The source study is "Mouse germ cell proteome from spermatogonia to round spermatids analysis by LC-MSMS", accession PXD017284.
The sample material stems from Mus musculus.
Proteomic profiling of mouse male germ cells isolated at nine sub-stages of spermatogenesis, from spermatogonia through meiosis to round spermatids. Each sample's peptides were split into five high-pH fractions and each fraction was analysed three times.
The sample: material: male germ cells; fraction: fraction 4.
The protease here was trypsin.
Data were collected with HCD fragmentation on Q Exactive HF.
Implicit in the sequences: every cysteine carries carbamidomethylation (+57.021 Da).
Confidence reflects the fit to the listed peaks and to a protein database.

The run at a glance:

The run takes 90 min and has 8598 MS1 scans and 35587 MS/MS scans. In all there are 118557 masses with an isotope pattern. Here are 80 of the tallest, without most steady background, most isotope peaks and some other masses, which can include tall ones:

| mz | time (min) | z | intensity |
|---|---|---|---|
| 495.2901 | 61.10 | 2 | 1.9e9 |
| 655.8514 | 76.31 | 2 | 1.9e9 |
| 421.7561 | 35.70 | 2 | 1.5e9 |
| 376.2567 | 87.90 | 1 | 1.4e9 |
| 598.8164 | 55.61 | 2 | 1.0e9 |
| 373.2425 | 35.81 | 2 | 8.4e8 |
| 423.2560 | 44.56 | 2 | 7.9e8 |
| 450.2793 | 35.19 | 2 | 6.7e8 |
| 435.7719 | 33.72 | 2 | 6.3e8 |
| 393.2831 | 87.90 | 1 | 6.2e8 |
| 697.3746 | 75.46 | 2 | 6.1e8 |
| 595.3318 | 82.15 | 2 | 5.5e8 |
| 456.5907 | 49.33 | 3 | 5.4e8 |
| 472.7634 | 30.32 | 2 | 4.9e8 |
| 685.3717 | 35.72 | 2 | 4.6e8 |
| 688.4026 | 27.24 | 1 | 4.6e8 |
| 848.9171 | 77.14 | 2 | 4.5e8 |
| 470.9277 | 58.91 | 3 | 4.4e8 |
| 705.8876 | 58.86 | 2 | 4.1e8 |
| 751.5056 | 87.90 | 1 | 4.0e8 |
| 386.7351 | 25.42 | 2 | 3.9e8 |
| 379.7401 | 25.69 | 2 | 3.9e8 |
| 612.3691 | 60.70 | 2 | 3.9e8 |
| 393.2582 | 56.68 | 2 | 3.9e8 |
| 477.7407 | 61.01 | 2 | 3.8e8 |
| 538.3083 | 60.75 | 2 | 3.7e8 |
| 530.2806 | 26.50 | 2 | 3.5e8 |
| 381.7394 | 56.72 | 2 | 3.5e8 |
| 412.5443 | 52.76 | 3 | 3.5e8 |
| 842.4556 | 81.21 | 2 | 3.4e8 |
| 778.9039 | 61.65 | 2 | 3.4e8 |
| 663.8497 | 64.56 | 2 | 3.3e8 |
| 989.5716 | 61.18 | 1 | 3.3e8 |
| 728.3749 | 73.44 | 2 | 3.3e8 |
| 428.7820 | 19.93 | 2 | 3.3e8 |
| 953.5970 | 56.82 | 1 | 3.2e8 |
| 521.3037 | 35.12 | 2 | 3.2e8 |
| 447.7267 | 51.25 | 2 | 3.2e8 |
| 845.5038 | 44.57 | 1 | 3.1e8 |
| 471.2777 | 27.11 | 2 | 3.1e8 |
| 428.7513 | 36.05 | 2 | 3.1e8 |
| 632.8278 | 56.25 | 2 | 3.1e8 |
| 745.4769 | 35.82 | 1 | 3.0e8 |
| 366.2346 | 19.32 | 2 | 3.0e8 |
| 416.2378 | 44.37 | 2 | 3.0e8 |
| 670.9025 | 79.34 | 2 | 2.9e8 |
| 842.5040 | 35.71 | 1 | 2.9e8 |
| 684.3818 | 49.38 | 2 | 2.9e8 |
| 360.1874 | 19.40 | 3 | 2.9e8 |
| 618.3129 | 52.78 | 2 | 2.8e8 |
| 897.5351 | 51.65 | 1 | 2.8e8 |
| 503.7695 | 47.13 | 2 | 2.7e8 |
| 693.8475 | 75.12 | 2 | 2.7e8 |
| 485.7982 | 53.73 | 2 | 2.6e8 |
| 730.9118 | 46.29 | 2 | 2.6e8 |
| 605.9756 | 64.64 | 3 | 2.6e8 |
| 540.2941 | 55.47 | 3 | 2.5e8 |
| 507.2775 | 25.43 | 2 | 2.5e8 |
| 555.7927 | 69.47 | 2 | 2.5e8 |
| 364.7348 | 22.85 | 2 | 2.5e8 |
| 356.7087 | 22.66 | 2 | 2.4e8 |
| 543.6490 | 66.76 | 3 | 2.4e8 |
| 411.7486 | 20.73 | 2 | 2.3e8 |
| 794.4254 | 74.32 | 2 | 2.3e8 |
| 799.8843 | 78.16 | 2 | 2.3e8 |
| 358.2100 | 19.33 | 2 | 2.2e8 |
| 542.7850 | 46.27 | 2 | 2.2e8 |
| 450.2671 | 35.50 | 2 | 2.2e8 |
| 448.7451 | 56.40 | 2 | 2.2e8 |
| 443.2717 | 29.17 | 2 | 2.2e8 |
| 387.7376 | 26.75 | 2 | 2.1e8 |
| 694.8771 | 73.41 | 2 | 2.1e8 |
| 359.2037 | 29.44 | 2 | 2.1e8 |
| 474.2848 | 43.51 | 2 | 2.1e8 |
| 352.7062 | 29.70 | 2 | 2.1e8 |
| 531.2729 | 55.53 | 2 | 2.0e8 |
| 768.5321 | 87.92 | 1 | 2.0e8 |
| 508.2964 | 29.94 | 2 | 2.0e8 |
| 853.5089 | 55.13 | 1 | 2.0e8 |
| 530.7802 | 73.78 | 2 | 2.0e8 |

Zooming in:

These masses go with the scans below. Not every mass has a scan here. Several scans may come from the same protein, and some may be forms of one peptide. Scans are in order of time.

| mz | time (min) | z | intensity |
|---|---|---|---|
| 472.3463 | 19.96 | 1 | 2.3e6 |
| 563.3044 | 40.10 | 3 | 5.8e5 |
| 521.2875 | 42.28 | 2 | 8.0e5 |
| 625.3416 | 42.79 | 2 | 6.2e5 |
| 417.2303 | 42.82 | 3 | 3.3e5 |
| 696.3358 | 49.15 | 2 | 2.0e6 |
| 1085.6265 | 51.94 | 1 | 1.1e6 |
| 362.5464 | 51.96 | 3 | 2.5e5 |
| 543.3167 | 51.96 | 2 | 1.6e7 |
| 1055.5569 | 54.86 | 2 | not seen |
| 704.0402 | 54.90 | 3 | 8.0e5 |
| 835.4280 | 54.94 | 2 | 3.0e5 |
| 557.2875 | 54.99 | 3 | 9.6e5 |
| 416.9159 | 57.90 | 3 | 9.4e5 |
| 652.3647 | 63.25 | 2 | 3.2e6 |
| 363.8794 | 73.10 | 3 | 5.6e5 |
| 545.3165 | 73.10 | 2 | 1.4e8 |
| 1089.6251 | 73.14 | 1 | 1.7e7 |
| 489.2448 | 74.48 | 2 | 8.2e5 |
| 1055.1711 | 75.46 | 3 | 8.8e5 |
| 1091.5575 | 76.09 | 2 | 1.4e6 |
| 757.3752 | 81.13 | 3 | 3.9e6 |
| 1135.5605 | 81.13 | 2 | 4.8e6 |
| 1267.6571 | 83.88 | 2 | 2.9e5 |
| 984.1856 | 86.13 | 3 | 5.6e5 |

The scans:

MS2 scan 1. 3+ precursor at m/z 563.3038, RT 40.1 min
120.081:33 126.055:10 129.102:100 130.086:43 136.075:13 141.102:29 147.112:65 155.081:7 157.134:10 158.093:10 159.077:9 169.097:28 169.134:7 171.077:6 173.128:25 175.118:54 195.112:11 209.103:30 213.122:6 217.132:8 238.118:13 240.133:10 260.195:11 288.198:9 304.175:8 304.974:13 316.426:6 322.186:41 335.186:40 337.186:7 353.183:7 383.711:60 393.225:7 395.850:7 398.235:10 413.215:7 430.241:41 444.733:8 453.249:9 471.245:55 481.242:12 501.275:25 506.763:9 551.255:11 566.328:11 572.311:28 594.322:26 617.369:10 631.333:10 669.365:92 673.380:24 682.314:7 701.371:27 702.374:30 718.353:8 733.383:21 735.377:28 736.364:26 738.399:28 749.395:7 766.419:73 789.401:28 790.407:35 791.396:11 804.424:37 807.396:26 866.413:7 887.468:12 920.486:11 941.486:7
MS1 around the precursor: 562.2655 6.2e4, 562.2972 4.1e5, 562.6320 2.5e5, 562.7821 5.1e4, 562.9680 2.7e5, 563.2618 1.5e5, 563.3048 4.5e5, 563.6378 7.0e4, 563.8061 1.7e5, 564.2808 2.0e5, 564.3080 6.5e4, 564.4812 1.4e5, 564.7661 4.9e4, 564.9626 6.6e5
Best hit: APSAPPGTGALPPAAPTGR selected as M+2
Probability correct: 99%
Fragment assignments: 141.102 (a2); 158.093 (y1-NH3); 169.097 (b2); 175.118 (y1); 238.118 (b3-H2O); 240.133 (PAA internal); 335.186 (y7 2+); 337.186 (PPAA internal); 353.183 (PSAP internal); 383.711 (y8 2+); 413.215 (y4-NH3); 430.241 (y4); 481.242 (PPGTGA internal); 501.275 (y5); 572.311 (y6); 669.365 (y7); 718.353 (b9-H2O); 736.364 (b9); 749.395 (y8-NH3); 766.419 (y8); 807.396 (b10); 920.486 (b11)

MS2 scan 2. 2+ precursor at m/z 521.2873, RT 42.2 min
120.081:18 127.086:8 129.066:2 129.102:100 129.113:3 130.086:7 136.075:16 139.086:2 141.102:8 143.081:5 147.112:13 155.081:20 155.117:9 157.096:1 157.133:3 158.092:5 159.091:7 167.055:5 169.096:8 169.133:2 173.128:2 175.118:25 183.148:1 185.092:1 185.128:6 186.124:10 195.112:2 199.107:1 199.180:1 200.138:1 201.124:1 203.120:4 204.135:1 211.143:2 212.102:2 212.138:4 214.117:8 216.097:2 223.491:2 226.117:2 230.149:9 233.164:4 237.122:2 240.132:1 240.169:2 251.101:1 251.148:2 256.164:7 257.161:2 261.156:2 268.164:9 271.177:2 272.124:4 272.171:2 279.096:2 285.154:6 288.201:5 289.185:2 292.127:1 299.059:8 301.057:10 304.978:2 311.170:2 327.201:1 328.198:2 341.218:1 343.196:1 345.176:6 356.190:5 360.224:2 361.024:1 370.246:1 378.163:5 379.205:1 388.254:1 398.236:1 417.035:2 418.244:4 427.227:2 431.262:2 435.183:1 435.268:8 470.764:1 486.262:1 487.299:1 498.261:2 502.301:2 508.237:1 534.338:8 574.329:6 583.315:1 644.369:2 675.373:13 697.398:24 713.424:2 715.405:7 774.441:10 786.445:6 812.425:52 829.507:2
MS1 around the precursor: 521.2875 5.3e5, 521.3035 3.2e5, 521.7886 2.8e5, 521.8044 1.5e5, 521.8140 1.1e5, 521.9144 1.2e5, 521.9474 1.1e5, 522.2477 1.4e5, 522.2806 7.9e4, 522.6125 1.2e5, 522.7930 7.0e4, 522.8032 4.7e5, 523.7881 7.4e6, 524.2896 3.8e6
Best hit: TKDYVFLR
Probability correct: 99%
Fragment assignments: 120.081 (imm(F)); 129.113 (imm(R)); 136.075 (imm(Y)); 158.092 (y1-NH3); 175.118 (y1); 212.138 (b2-H2O); 230.149 (b2); 271.177 (y2-NH3); 288.201 (y2); 345.176 (b3); 378.163 (DYV internal); 418.244 (y3-NH3); 435.268 (y3); 470.764 (y7 2+); 508.237 (b4); 534.338 (y4); 697.398 (y5); 812.425 (y6)
Further peaks fit a co-eluting peptide: AAIAAAAAAAAAK (2+), giving 143.081 (b2); 147.112 (y1); 256.164 (b3); 289.185 (y3); 327.201 (b4); 360.224 (y4); 398.236 (b5); 431.262 (y5); 644.369 (y8); 715.405 (y9); 786.445 (y10)

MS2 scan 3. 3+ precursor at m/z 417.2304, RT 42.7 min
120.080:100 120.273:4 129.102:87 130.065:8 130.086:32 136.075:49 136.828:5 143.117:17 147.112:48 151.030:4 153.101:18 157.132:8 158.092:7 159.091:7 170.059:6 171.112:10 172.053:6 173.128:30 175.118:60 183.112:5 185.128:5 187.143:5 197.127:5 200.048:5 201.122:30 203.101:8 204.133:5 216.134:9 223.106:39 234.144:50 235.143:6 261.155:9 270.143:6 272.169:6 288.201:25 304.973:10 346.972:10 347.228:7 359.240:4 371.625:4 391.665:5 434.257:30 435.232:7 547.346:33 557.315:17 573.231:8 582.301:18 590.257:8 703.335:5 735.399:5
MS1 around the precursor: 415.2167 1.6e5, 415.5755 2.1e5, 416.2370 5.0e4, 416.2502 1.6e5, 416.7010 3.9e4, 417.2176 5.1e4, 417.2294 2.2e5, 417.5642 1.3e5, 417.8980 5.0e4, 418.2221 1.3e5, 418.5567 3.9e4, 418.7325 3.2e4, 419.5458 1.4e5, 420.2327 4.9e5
Best hit: KEMNSIISLSK
Probability correct: 99%
Fragment assignments: 129.102 (y1-H2O); 130.086 (y1-NH3); 147.112 (y1); 216.134 (y2-H2O); 234.144 (y2); 347.228 (y3); 434.257 (y4); 547.346 (y5); 573.231 (b5-NH3); 590.257 (b5); 703.335 (b6)

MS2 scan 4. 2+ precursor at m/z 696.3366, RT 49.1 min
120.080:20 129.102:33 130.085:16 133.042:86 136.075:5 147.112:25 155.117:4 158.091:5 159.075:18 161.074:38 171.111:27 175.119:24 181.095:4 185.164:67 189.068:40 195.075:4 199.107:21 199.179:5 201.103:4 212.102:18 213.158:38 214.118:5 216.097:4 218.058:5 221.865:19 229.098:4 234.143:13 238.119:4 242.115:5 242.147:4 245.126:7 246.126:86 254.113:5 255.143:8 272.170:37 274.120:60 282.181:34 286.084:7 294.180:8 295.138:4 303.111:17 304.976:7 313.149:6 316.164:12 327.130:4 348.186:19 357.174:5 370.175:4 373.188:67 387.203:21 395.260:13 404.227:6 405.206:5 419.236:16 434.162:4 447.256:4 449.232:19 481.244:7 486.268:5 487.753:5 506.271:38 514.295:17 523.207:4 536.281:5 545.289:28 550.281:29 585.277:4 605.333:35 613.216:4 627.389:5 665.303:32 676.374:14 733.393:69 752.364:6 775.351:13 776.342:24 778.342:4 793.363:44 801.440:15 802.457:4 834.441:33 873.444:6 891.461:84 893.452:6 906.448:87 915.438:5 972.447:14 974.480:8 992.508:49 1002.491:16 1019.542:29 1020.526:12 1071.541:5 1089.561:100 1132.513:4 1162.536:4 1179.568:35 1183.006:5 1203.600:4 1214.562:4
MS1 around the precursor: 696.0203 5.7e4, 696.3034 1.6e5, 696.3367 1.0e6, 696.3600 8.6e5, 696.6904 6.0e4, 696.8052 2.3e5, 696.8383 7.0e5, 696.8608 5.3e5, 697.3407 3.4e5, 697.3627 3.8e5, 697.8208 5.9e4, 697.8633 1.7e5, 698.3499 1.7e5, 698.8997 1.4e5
Best hit: GMNPTGTGAVSFPR
Probability correct: 99%
Fragment assignments: 120.080 (imm(F)); 158.091 (y1-NH3); 161.074 (a2); 175.119 (y1); 189.068 (b2); 216.097 (GTG internal); 255.143 (y2-NH3); 272.170 (y2); 286.084 (b3-NH3); 295.138 (NPT-H2O internal); 303.111 (b3); 313.149 (NPT internal); 357.174 (PTGT internal); 419.236 (y3); 487.753 (y10-H2O 2+); 506.271 (y4); 536.281 (y11-H2O 2+); 545.289 (y11 2+); 605.333 (y5); 676.374 (y6); 733.393 (y7); 834.441 (y8); 873.444 (y9-H2O); 891.461 (y9); 992.508 (y10); 1071.541 (y11-H2O); 1089.561 (y11); 1203.600 (y12)

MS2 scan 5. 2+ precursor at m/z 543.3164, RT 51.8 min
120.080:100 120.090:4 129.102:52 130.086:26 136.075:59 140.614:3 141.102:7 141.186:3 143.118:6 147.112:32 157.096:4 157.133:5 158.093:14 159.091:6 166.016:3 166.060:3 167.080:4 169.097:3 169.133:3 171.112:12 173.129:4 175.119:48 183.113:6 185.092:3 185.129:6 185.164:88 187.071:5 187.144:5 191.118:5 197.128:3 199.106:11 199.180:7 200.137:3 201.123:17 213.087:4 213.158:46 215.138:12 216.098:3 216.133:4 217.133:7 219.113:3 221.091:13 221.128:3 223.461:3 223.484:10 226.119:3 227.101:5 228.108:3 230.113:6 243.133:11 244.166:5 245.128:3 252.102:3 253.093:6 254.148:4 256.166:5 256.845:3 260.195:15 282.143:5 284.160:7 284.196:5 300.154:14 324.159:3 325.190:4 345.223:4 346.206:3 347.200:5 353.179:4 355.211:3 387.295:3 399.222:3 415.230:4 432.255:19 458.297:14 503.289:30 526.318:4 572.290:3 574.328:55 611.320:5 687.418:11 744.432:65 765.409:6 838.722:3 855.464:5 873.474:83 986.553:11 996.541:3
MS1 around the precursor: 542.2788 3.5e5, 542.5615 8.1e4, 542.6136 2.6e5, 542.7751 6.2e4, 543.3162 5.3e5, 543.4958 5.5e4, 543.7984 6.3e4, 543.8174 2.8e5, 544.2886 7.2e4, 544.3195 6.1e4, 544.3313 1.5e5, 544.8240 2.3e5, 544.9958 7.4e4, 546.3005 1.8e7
Best hit: VLEGLAASGLR
Probability correct: 99%
Fragment assignments: 143.118 (GL-CO internal); 157.133 (LA-CO internal); 158.093 (y1-NH3); 171.112 (GL internal); 175.119 (y1); 185.129 (LA internal); 185.164 (a2); 187.071 (EG internal); 213.158 (b2); 215.138 (LE-CO internal); 216.098 (ASG internal); 230.113 (AAS internal); 243.133 (LE internal); 256.166 (LAA internal); 282.143 (LEG-H2O internal); 300.154 (LEG internal); 345.223 (y3); 399.222 (b4); 415.230 (y4-NH3); 432.255 (y4); 503.289 (y5); 574.328 (y6); 687.418 (y7); 744.432 (y8); 855.464 (y9-H2O); 873.474 (y9); 986.553 (y10)

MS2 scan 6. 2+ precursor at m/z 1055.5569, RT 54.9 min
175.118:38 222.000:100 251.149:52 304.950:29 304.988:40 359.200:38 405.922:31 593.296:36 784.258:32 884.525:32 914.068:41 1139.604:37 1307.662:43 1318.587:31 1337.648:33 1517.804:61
Best hit: HIN(deam)NLPLPAPHAQYAIPSR
Probability correct: 65%
Close rivals: HINN(deam)LPLPAPHAQYAIPSR - 15%
Fragment assignments for the first candidate: 175.118 (y1); 251.149 (b2); 359.200 (y3); 593.296 (b5); 1139.604 (y10); 1307.662 (y12); 1517.804 (y14)

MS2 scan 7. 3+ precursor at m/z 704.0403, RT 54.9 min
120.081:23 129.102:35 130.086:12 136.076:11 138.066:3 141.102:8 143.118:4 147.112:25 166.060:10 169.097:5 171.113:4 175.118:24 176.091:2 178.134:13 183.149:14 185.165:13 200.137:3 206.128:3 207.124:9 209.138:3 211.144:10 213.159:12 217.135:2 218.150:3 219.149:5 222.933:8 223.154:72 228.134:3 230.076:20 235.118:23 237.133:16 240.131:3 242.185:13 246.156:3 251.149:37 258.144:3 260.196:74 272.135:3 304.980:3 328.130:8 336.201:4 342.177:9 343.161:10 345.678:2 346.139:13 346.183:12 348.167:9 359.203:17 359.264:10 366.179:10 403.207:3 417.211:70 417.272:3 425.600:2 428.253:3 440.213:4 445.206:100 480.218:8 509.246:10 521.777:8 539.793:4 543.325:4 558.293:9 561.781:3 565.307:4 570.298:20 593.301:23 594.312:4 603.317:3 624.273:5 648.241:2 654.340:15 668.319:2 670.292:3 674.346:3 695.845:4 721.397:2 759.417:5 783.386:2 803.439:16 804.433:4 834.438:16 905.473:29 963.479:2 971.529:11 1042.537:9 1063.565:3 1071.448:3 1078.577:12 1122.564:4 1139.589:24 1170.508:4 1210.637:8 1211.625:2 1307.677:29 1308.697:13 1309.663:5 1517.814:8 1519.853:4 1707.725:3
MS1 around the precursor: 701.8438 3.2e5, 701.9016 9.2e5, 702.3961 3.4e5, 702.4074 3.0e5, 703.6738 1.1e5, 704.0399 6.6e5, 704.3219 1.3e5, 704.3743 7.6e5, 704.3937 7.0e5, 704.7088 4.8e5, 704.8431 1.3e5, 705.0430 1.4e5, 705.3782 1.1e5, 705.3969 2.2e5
Best hit: HIN(deam)NLPLPAPHAQYAIPSR
Probability correct: 95%
Close rivals: HINN(deam)LPLPAPHAQYAIPSR - 5%
Fragment assignments for the first candidate: 136.076 (imm(Y)); 175.118 (y1); 223.154 (a2); 228.134 (y4-NH3 2+); 251.149 (b2); 342.177 (y3-NH3); 343.161 (IN(deam)N internal); 345.678 (b6 2+); 348.167 (b3-H2O); 359.203 (y3); 366.179 (b3); 403.207 (PAPH internal); 440.213 (N(deam)NLP internal); 480.218 (b4); 521.777 (y9 2+); 543.325 (y5); 561.781 (y10-NH3 2+); 565.307 (a5); 570.298 (y10 2+); 593.301 (b5); 594.312 (b11-H2O 2+); 603.317 (b11 2+); 654.340 (y12 2+); 759.417 (y14 2+); 803.439 (b7); 834.438 (y7); 905.473 (y8); 971.529 (b9); 1042.537 (y9); 1122.564 (y10-NH3); 1139.589 (y10); 1210.637 (y11); 1307.677 (y12); 1517.814 (y14)

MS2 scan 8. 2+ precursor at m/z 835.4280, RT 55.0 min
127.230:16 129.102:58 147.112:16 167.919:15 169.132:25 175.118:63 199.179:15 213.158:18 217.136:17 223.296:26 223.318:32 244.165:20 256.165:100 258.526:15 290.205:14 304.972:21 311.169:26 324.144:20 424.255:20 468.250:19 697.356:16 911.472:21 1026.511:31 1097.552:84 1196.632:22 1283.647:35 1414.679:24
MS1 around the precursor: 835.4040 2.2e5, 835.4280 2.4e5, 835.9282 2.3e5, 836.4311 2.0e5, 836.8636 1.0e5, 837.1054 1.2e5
Best hit: AALMSVADTLGTAHSPK
Probability correct: 99%
Fragment assignments: 129.102 (y1-H2O); 147.112 (y1); 244.165 (y2); 256.165 (b3); 468.250 (y4); 697.356 (y7); 911.472 (y9); 1026.511 (y10); 1097.552 (y11); 1196.632 (y12); 1283.647 (y13); 1414.679 (y14)

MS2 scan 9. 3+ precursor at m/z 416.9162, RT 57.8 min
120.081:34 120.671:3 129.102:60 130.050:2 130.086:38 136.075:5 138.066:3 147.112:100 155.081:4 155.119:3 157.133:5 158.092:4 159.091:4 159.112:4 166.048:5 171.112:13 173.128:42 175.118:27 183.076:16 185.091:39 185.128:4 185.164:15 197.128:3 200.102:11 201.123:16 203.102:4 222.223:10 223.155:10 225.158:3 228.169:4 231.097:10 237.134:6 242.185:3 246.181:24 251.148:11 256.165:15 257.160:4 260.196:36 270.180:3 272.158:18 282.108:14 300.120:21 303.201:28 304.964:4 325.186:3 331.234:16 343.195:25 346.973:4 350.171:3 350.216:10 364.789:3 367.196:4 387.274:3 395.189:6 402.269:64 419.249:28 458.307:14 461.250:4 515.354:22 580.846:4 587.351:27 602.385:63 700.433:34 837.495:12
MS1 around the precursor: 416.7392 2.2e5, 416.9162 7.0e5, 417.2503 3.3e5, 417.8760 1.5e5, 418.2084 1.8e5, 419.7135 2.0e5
Best hit: AQLVHLEALVR
Probability correct: 99%
Fragment assignments: 158.092 (y1-NH3); 175.118 (y1); 183.076 (b2-NH3); 200.102 (b2); 257.160 (y2-NH3); 387.274 (y3); 419.249 (y7 2+); 458.307 (y4); 580.846 (y10-NH3 2+); 587.351 (y5); 700.433 (y6); 837.495 (y7)

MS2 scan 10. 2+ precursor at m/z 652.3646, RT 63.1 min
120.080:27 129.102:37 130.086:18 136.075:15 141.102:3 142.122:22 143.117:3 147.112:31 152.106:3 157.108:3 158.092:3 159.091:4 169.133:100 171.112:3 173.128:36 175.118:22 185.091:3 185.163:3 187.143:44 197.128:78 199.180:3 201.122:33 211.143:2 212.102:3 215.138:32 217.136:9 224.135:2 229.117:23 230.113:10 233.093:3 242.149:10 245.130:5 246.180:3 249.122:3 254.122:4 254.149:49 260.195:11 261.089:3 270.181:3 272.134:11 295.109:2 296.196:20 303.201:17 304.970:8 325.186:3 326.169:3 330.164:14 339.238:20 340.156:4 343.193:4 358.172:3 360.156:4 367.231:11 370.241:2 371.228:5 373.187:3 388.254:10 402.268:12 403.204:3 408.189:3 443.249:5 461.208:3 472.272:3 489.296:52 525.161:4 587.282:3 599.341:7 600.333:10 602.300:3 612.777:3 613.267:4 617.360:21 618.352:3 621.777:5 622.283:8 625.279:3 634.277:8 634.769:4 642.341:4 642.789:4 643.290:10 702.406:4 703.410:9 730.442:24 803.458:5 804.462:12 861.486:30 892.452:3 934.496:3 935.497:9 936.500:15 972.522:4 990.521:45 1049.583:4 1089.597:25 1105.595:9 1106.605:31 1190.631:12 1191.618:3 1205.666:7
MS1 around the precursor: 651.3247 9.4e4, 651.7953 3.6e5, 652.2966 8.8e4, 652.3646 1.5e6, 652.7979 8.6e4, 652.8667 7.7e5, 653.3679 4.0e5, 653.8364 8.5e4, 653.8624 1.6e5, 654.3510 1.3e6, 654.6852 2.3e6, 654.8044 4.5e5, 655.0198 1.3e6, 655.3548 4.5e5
Best hit: ITVEMLQTQLK
Probability correct: 99%
Fragment assignments: 129.102 (y1-H2O); 130.086 (y1-NH3); 147.112 (y1); 187.143 (a2); 197.128 (b2-H2O); 215.138 (b2); 260.195 (y2); 296.196 (b3-H2O); 325.186 (LQT-H2O internal); 330.164 (TVE internal); 343.193 (LQT internal); 358.172 (QTQ internal); 360.156 (VEM internal); 370.241 (y3-H2O); 371.228 (y3-NH3); 373.187 (MLQ internal); 388.254 (y3); 443.249 (b4); 461.208 (TVEM internal); 472.272 (y4-NH3); 489.296 (y4); 600.333 (y5-NH3); 617.360 (y5); 730.442 (y6); 861.486 (y7); 972.522 (y8-H2O); 990.521 (y8); 1089.597 (y9); 1190.631 (y10)

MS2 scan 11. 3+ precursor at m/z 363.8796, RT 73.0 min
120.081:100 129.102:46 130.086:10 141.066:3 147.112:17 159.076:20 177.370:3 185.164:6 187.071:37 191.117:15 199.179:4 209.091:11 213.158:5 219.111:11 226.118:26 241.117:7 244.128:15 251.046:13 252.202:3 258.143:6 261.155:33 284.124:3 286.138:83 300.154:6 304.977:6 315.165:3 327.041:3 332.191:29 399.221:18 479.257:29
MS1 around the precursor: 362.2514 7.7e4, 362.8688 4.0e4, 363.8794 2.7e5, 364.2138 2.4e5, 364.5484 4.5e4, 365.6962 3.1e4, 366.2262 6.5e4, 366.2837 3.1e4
Best hit: DAVLLVFANK
Probability correct: 99%
Fragment assignments: 120.081 (imm(F)); 129.102 (y1-H2O); 130.086 (y1-NH3); 147.112 (y1); 159.076 (a2); 185.164 (VL-CO internal); 187.071 (b2); 191.117 (FA-CO internal); 213.158 (VL internal); 219.111 (FA internal); 244.128 (y2-NH3); 258.143 (a3); 261.155 (y2); 286.138 (b3); 315.165 (y3-NH3); 332.191 (y3); 399.221 (b4); 479.257 (y4)

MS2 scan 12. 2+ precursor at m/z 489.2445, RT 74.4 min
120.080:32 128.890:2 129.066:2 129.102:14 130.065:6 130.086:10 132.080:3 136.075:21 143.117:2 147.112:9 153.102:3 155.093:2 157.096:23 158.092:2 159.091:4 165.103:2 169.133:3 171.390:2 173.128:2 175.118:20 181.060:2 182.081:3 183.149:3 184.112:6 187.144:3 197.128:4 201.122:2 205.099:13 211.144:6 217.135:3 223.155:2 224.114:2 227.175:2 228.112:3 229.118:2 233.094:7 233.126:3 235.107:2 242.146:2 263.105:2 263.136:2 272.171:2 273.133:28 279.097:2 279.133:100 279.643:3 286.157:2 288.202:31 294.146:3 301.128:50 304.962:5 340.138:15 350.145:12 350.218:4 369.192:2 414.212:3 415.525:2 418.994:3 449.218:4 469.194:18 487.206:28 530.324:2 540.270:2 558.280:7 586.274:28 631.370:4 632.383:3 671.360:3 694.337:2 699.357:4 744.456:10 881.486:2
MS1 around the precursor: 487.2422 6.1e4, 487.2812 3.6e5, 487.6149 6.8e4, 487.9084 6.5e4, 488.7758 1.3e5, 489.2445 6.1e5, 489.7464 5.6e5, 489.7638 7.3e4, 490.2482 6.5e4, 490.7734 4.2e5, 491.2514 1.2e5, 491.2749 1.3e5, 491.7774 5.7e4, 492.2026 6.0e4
Best hit: no reliable match

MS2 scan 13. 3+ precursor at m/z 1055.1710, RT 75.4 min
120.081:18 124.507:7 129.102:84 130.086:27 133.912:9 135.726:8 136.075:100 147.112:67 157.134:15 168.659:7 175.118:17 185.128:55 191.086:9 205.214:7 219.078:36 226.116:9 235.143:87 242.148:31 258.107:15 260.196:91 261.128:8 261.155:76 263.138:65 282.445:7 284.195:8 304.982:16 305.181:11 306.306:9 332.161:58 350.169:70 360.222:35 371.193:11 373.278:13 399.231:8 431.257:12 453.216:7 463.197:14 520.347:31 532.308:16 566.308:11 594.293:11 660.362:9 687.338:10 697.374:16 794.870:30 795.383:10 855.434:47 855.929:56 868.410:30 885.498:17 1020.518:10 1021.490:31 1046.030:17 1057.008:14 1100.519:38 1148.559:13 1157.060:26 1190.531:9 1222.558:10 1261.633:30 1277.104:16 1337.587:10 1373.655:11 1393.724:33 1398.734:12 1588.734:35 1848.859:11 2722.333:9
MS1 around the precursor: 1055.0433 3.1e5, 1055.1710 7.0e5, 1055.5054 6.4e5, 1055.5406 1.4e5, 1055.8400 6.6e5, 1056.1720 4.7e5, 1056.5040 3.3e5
Best hit: YVSMLQELSASQNENAHLQCSLQTAVNK
Probability correct: 99%
Fragment assignments: 129.102 (y1-H2O); 130.086 (y1-NH3); 136.075 (imm(Y)); 147.112 (y1); 191.086 (SM-CO internal); 219.078 (SM internal); 235.143 (a2); 242.148 (LQ internal); 258.107 (QE internal); 261.155 (y2); 263.138 (b2); 332.161 (b3-H2O); 350.169 (b3); 360.222 (y3); 371.193 (LQE internal); 431.257 (y4); 463.197 (b4-H2O); 532.308 (y5); 594.293 (b5); 660.362 (y6); 1020.518 (y9); 1021.490 (y18 2+); 1057.008 (y19 2+); 1100.519 (y20 2+); 1148.559 (y10); 1157.060 (y21 2+); 1261.633 (y11); 1277.104 (y23-NH3 2+); 1398.734 (y12)

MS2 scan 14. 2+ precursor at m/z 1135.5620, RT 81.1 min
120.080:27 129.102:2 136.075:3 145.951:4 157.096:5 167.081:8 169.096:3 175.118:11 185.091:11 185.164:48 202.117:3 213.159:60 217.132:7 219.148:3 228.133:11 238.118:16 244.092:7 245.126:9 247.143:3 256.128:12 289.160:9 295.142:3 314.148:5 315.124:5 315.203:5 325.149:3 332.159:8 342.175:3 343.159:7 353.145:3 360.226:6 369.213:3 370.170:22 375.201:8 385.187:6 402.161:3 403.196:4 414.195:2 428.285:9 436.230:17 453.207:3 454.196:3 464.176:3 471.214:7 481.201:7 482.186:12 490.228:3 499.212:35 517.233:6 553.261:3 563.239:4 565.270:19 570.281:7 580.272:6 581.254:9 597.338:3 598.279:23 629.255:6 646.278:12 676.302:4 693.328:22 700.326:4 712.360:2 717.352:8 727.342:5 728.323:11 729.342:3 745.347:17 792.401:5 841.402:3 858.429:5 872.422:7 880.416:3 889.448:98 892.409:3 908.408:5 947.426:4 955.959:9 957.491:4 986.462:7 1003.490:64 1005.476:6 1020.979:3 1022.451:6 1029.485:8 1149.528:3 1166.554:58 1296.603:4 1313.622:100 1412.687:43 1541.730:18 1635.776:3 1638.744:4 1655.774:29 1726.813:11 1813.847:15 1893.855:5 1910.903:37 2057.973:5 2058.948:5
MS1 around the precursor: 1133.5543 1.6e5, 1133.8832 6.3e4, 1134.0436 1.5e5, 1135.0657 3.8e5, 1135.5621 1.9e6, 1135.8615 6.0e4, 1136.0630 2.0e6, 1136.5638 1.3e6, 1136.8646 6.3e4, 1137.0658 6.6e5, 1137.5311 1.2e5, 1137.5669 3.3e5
Best hit: IVFPSANEVFYNPVQEFNR
Probability correct: 99%
Fragment assignments: 120.080 (imm(F)); 136.075 (imm(Y)); 157.096 (PS-CO internal); 167.081 (PS-H2O internal); 175.118 (y1); 185.091 (PS internal); 185.164 (a2); 213.159 (b2); 217.132 (FP-CO internal); 219.148 (VF-CO internal); 228.133 (VQ internal); 238.118 (PSA-H2O internal); 244.092 (NE internal); 245.126 (FP internal); 247.143 (VF internal); 256.128 (PSA internal); 289.160 (y2); 314.148 (FPS-H2O internal); 325.149 (NEV-H2O internal); 332.159 (FPS internal); 343.159 (NEV internal); 360.226 (b3); 370.170 (PSAN internal); 402.161 (SANE internal); 403.196 (FPSA internal); 414.195 (ANEV internal); 436.230 (y3); 490.228 (NEVF internal); 499.212 (PSANE internal); 565.270 (y4); 597.338 (b6-H2O); 598.279 (PSANEV internal); 676.302 (y5-NH3); 693.328 (y5); 712.360 (b7-NH3); 792.401 (y6); 841.402 (b8-NH3); 858.429 (b8); 872.422 (y7-NH3); 889.448 (y7); 955.959 (y16 2+); 957.491 (b9); 986.462 (y8-NH3); 1003.490 (y8); 1020.979 (y17-NH3 2+); 1029.485 (y17 2+); 1149.528 (y9-NH3); 1166.554 (y9); 1296.603 (y10-NH3); 1313.622 (y10); 1412.687 (y11); 1541.730 (y12); 1638.744 (y13-NH3); 1655.774 (y13); 1726.813 (y14); 1813.847 (y15); 1893.855 (y16-NH3); 1910.903 (y16); 2057.973 (y17)

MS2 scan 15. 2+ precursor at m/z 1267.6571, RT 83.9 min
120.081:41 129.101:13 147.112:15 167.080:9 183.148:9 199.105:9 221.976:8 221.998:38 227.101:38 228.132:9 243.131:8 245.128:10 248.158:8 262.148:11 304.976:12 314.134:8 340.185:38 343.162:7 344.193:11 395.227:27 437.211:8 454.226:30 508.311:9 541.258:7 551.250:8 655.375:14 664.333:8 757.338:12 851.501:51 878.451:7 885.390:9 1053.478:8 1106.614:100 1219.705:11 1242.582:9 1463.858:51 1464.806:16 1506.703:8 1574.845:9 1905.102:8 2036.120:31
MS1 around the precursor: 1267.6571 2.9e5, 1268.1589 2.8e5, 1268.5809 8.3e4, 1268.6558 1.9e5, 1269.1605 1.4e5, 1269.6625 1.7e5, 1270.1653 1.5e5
Best hit: VSPELNSTDQPFLPSAPVFIFTK
Probability correct: 90%
Fragment assignments: 120.081 (imm(F)); 129.101 (y1-H2O); 147.112 (y1); 199.105 (PE-CO internal); 227.101 (PE internal); 228.132 (LN internal); 243.131 (EL internal); 245.128 (PF internal); 248.158 (y2); 314.134 (SPE internal); 340.185 (PEL internal); 344.193 (PVF internal); 395.227 (y3); 454.226 (PELN internal); 508.311 (y4); 541.258 (PELNS internal); 655.375 (y5); 851.501 (y7); 1053.478 (b10-H2O); 1106.614 (y10); 1219.705 (y11); 1574.845 (y14-NH3)

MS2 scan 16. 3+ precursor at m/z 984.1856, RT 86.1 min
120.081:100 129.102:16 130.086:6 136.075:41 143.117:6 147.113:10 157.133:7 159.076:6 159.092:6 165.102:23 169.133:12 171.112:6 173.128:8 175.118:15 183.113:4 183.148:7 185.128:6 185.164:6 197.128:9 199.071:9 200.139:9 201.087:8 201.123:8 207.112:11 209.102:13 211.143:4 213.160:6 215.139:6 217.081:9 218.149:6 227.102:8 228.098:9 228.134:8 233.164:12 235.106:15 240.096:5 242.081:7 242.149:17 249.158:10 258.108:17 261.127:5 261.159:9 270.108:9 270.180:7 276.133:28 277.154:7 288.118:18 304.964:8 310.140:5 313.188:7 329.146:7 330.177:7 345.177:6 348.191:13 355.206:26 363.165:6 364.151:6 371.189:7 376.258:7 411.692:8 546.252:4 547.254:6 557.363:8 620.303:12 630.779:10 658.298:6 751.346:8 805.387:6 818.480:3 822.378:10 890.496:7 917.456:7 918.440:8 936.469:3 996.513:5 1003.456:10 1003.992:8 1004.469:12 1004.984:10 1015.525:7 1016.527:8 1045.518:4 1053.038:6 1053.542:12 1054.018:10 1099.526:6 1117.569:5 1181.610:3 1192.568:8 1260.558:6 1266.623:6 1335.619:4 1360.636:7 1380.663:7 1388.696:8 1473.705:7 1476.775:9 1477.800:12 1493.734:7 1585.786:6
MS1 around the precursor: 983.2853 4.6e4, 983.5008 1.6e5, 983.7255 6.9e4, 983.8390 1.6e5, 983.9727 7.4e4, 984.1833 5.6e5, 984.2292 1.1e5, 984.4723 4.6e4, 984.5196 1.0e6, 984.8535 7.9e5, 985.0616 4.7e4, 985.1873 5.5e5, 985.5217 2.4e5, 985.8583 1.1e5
Best hit: LFSLEQQASILQVLNTASDKELEAFR
Probability correct: 60%
Fragment assignments: 120.081 (imm(F)); 175.118 (y1); 233.164 (a2); 261.159 (b2); 330.177 (b3-H2O); 348.191 (b3); 371.189 (LEQ internal); 917.456 (b8); 1053.038 (y19 2+); 1053.542 (y19 2+ iso1); 1117.569 (b10); 1266.623 (y11); 1380.663 (y12); 1388.696 (b25 2+); 1493.734 (y13)

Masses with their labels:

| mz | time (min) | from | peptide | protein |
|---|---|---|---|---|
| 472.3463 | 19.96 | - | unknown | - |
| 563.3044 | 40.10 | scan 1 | APSAPPGTGALPPAAPTGR selected as M+2 | Irf2bpl |
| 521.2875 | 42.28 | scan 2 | TKDYVFLR | Helz |
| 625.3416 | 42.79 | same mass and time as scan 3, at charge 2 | KEMNSIISLSK | Cenpf |
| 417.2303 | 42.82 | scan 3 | KEMNSIISLSK | Cenpf |
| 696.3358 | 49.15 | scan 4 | GMNPTGTGAVSFPR | Derpc |
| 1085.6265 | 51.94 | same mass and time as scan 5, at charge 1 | VLEGLAASGLR | Trmt1 |
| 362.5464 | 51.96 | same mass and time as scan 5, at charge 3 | VLEGLAASGLR | Trmt1 |
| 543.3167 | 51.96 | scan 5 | VLEGLAASGLR | Trmt1 |
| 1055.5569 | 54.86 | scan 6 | HIN(deam)NLPLPAPHAQYAIPSR (uncertain) | Helz, if the peptide is right |
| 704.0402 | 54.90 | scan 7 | HIN(deam)NLPLPAPHAQYAIPSR (site uncertain) | Helz |
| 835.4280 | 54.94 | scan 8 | AALMSVADTLGTAHSPK | Irf2bpl |
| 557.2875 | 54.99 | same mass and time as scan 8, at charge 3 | AALMSVADTLGTAHSPK | Irf2bpl |
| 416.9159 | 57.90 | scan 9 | AQLVHLEALVR | Cenpf |
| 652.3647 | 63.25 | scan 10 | ITVEMLQTQLK | Cenpf |
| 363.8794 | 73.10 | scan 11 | DAVLLVFANK | Arf1 (or a close relative) |
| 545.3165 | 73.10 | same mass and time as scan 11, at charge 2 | DAVLLVFANK | Arf1 (or a close relative) |
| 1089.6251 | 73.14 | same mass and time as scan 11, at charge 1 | DAVLLVFANK | Arf1 (or a close relative) |
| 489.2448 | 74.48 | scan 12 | unknown | - |
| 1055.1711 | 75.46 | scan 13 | YVSMLQELSASQNENAHLQCSLQTAVNK | Cenpf |
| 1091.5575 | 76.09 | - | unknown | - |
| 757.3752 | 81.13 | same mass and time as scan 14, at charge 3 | IVFPSANEVFYNPVQEFNR | Trmt1 |
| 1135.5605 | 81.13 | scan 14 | IVFPSANEVFYNPVQEFNR | Trmt1 |
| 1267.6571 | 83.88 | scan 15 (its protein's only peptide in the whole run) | VSPELNSTDQPFLPSAPVFIFTK | Kif18b (rests on one peptide) |
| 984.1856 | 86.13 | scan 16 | LFSLEQQASILQVLNTASDKELEAFR (uncertain) | Tefm, if the peptide is right |

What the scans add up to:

- Scans 1 and 8: 2 peptides of Probable E3 ubiquitin-protein ligase IRF2BPL (Irf2bpl, Q8K3X4). These scans cover residues 496-514 and 604-620 of its 775 residues.
- Scans 2 and 7: 2 peptides of Probable helicase with zinc finger domain (Helz, Q6DFV5). These scans cover residues 563-570 and 1341-1359 of its 1964 residues. Scan 6 may belong here too.
- Scans 3, 9, 10 and 13: 4 peptides of Centromere protein F (Cenpf, E9Q3P4). These scans cover residues 962-972, 1213-1223, 1276-1303 and 2435-2445 of its 2997 residues.
- Scans 5 and 14: 2 peptides of tRNA (guanine(26)-N(2))-dimethyltransferase (Trmt1, Q3TX08). These scans cover residues 65-83 and 155-165 of its 663 residues.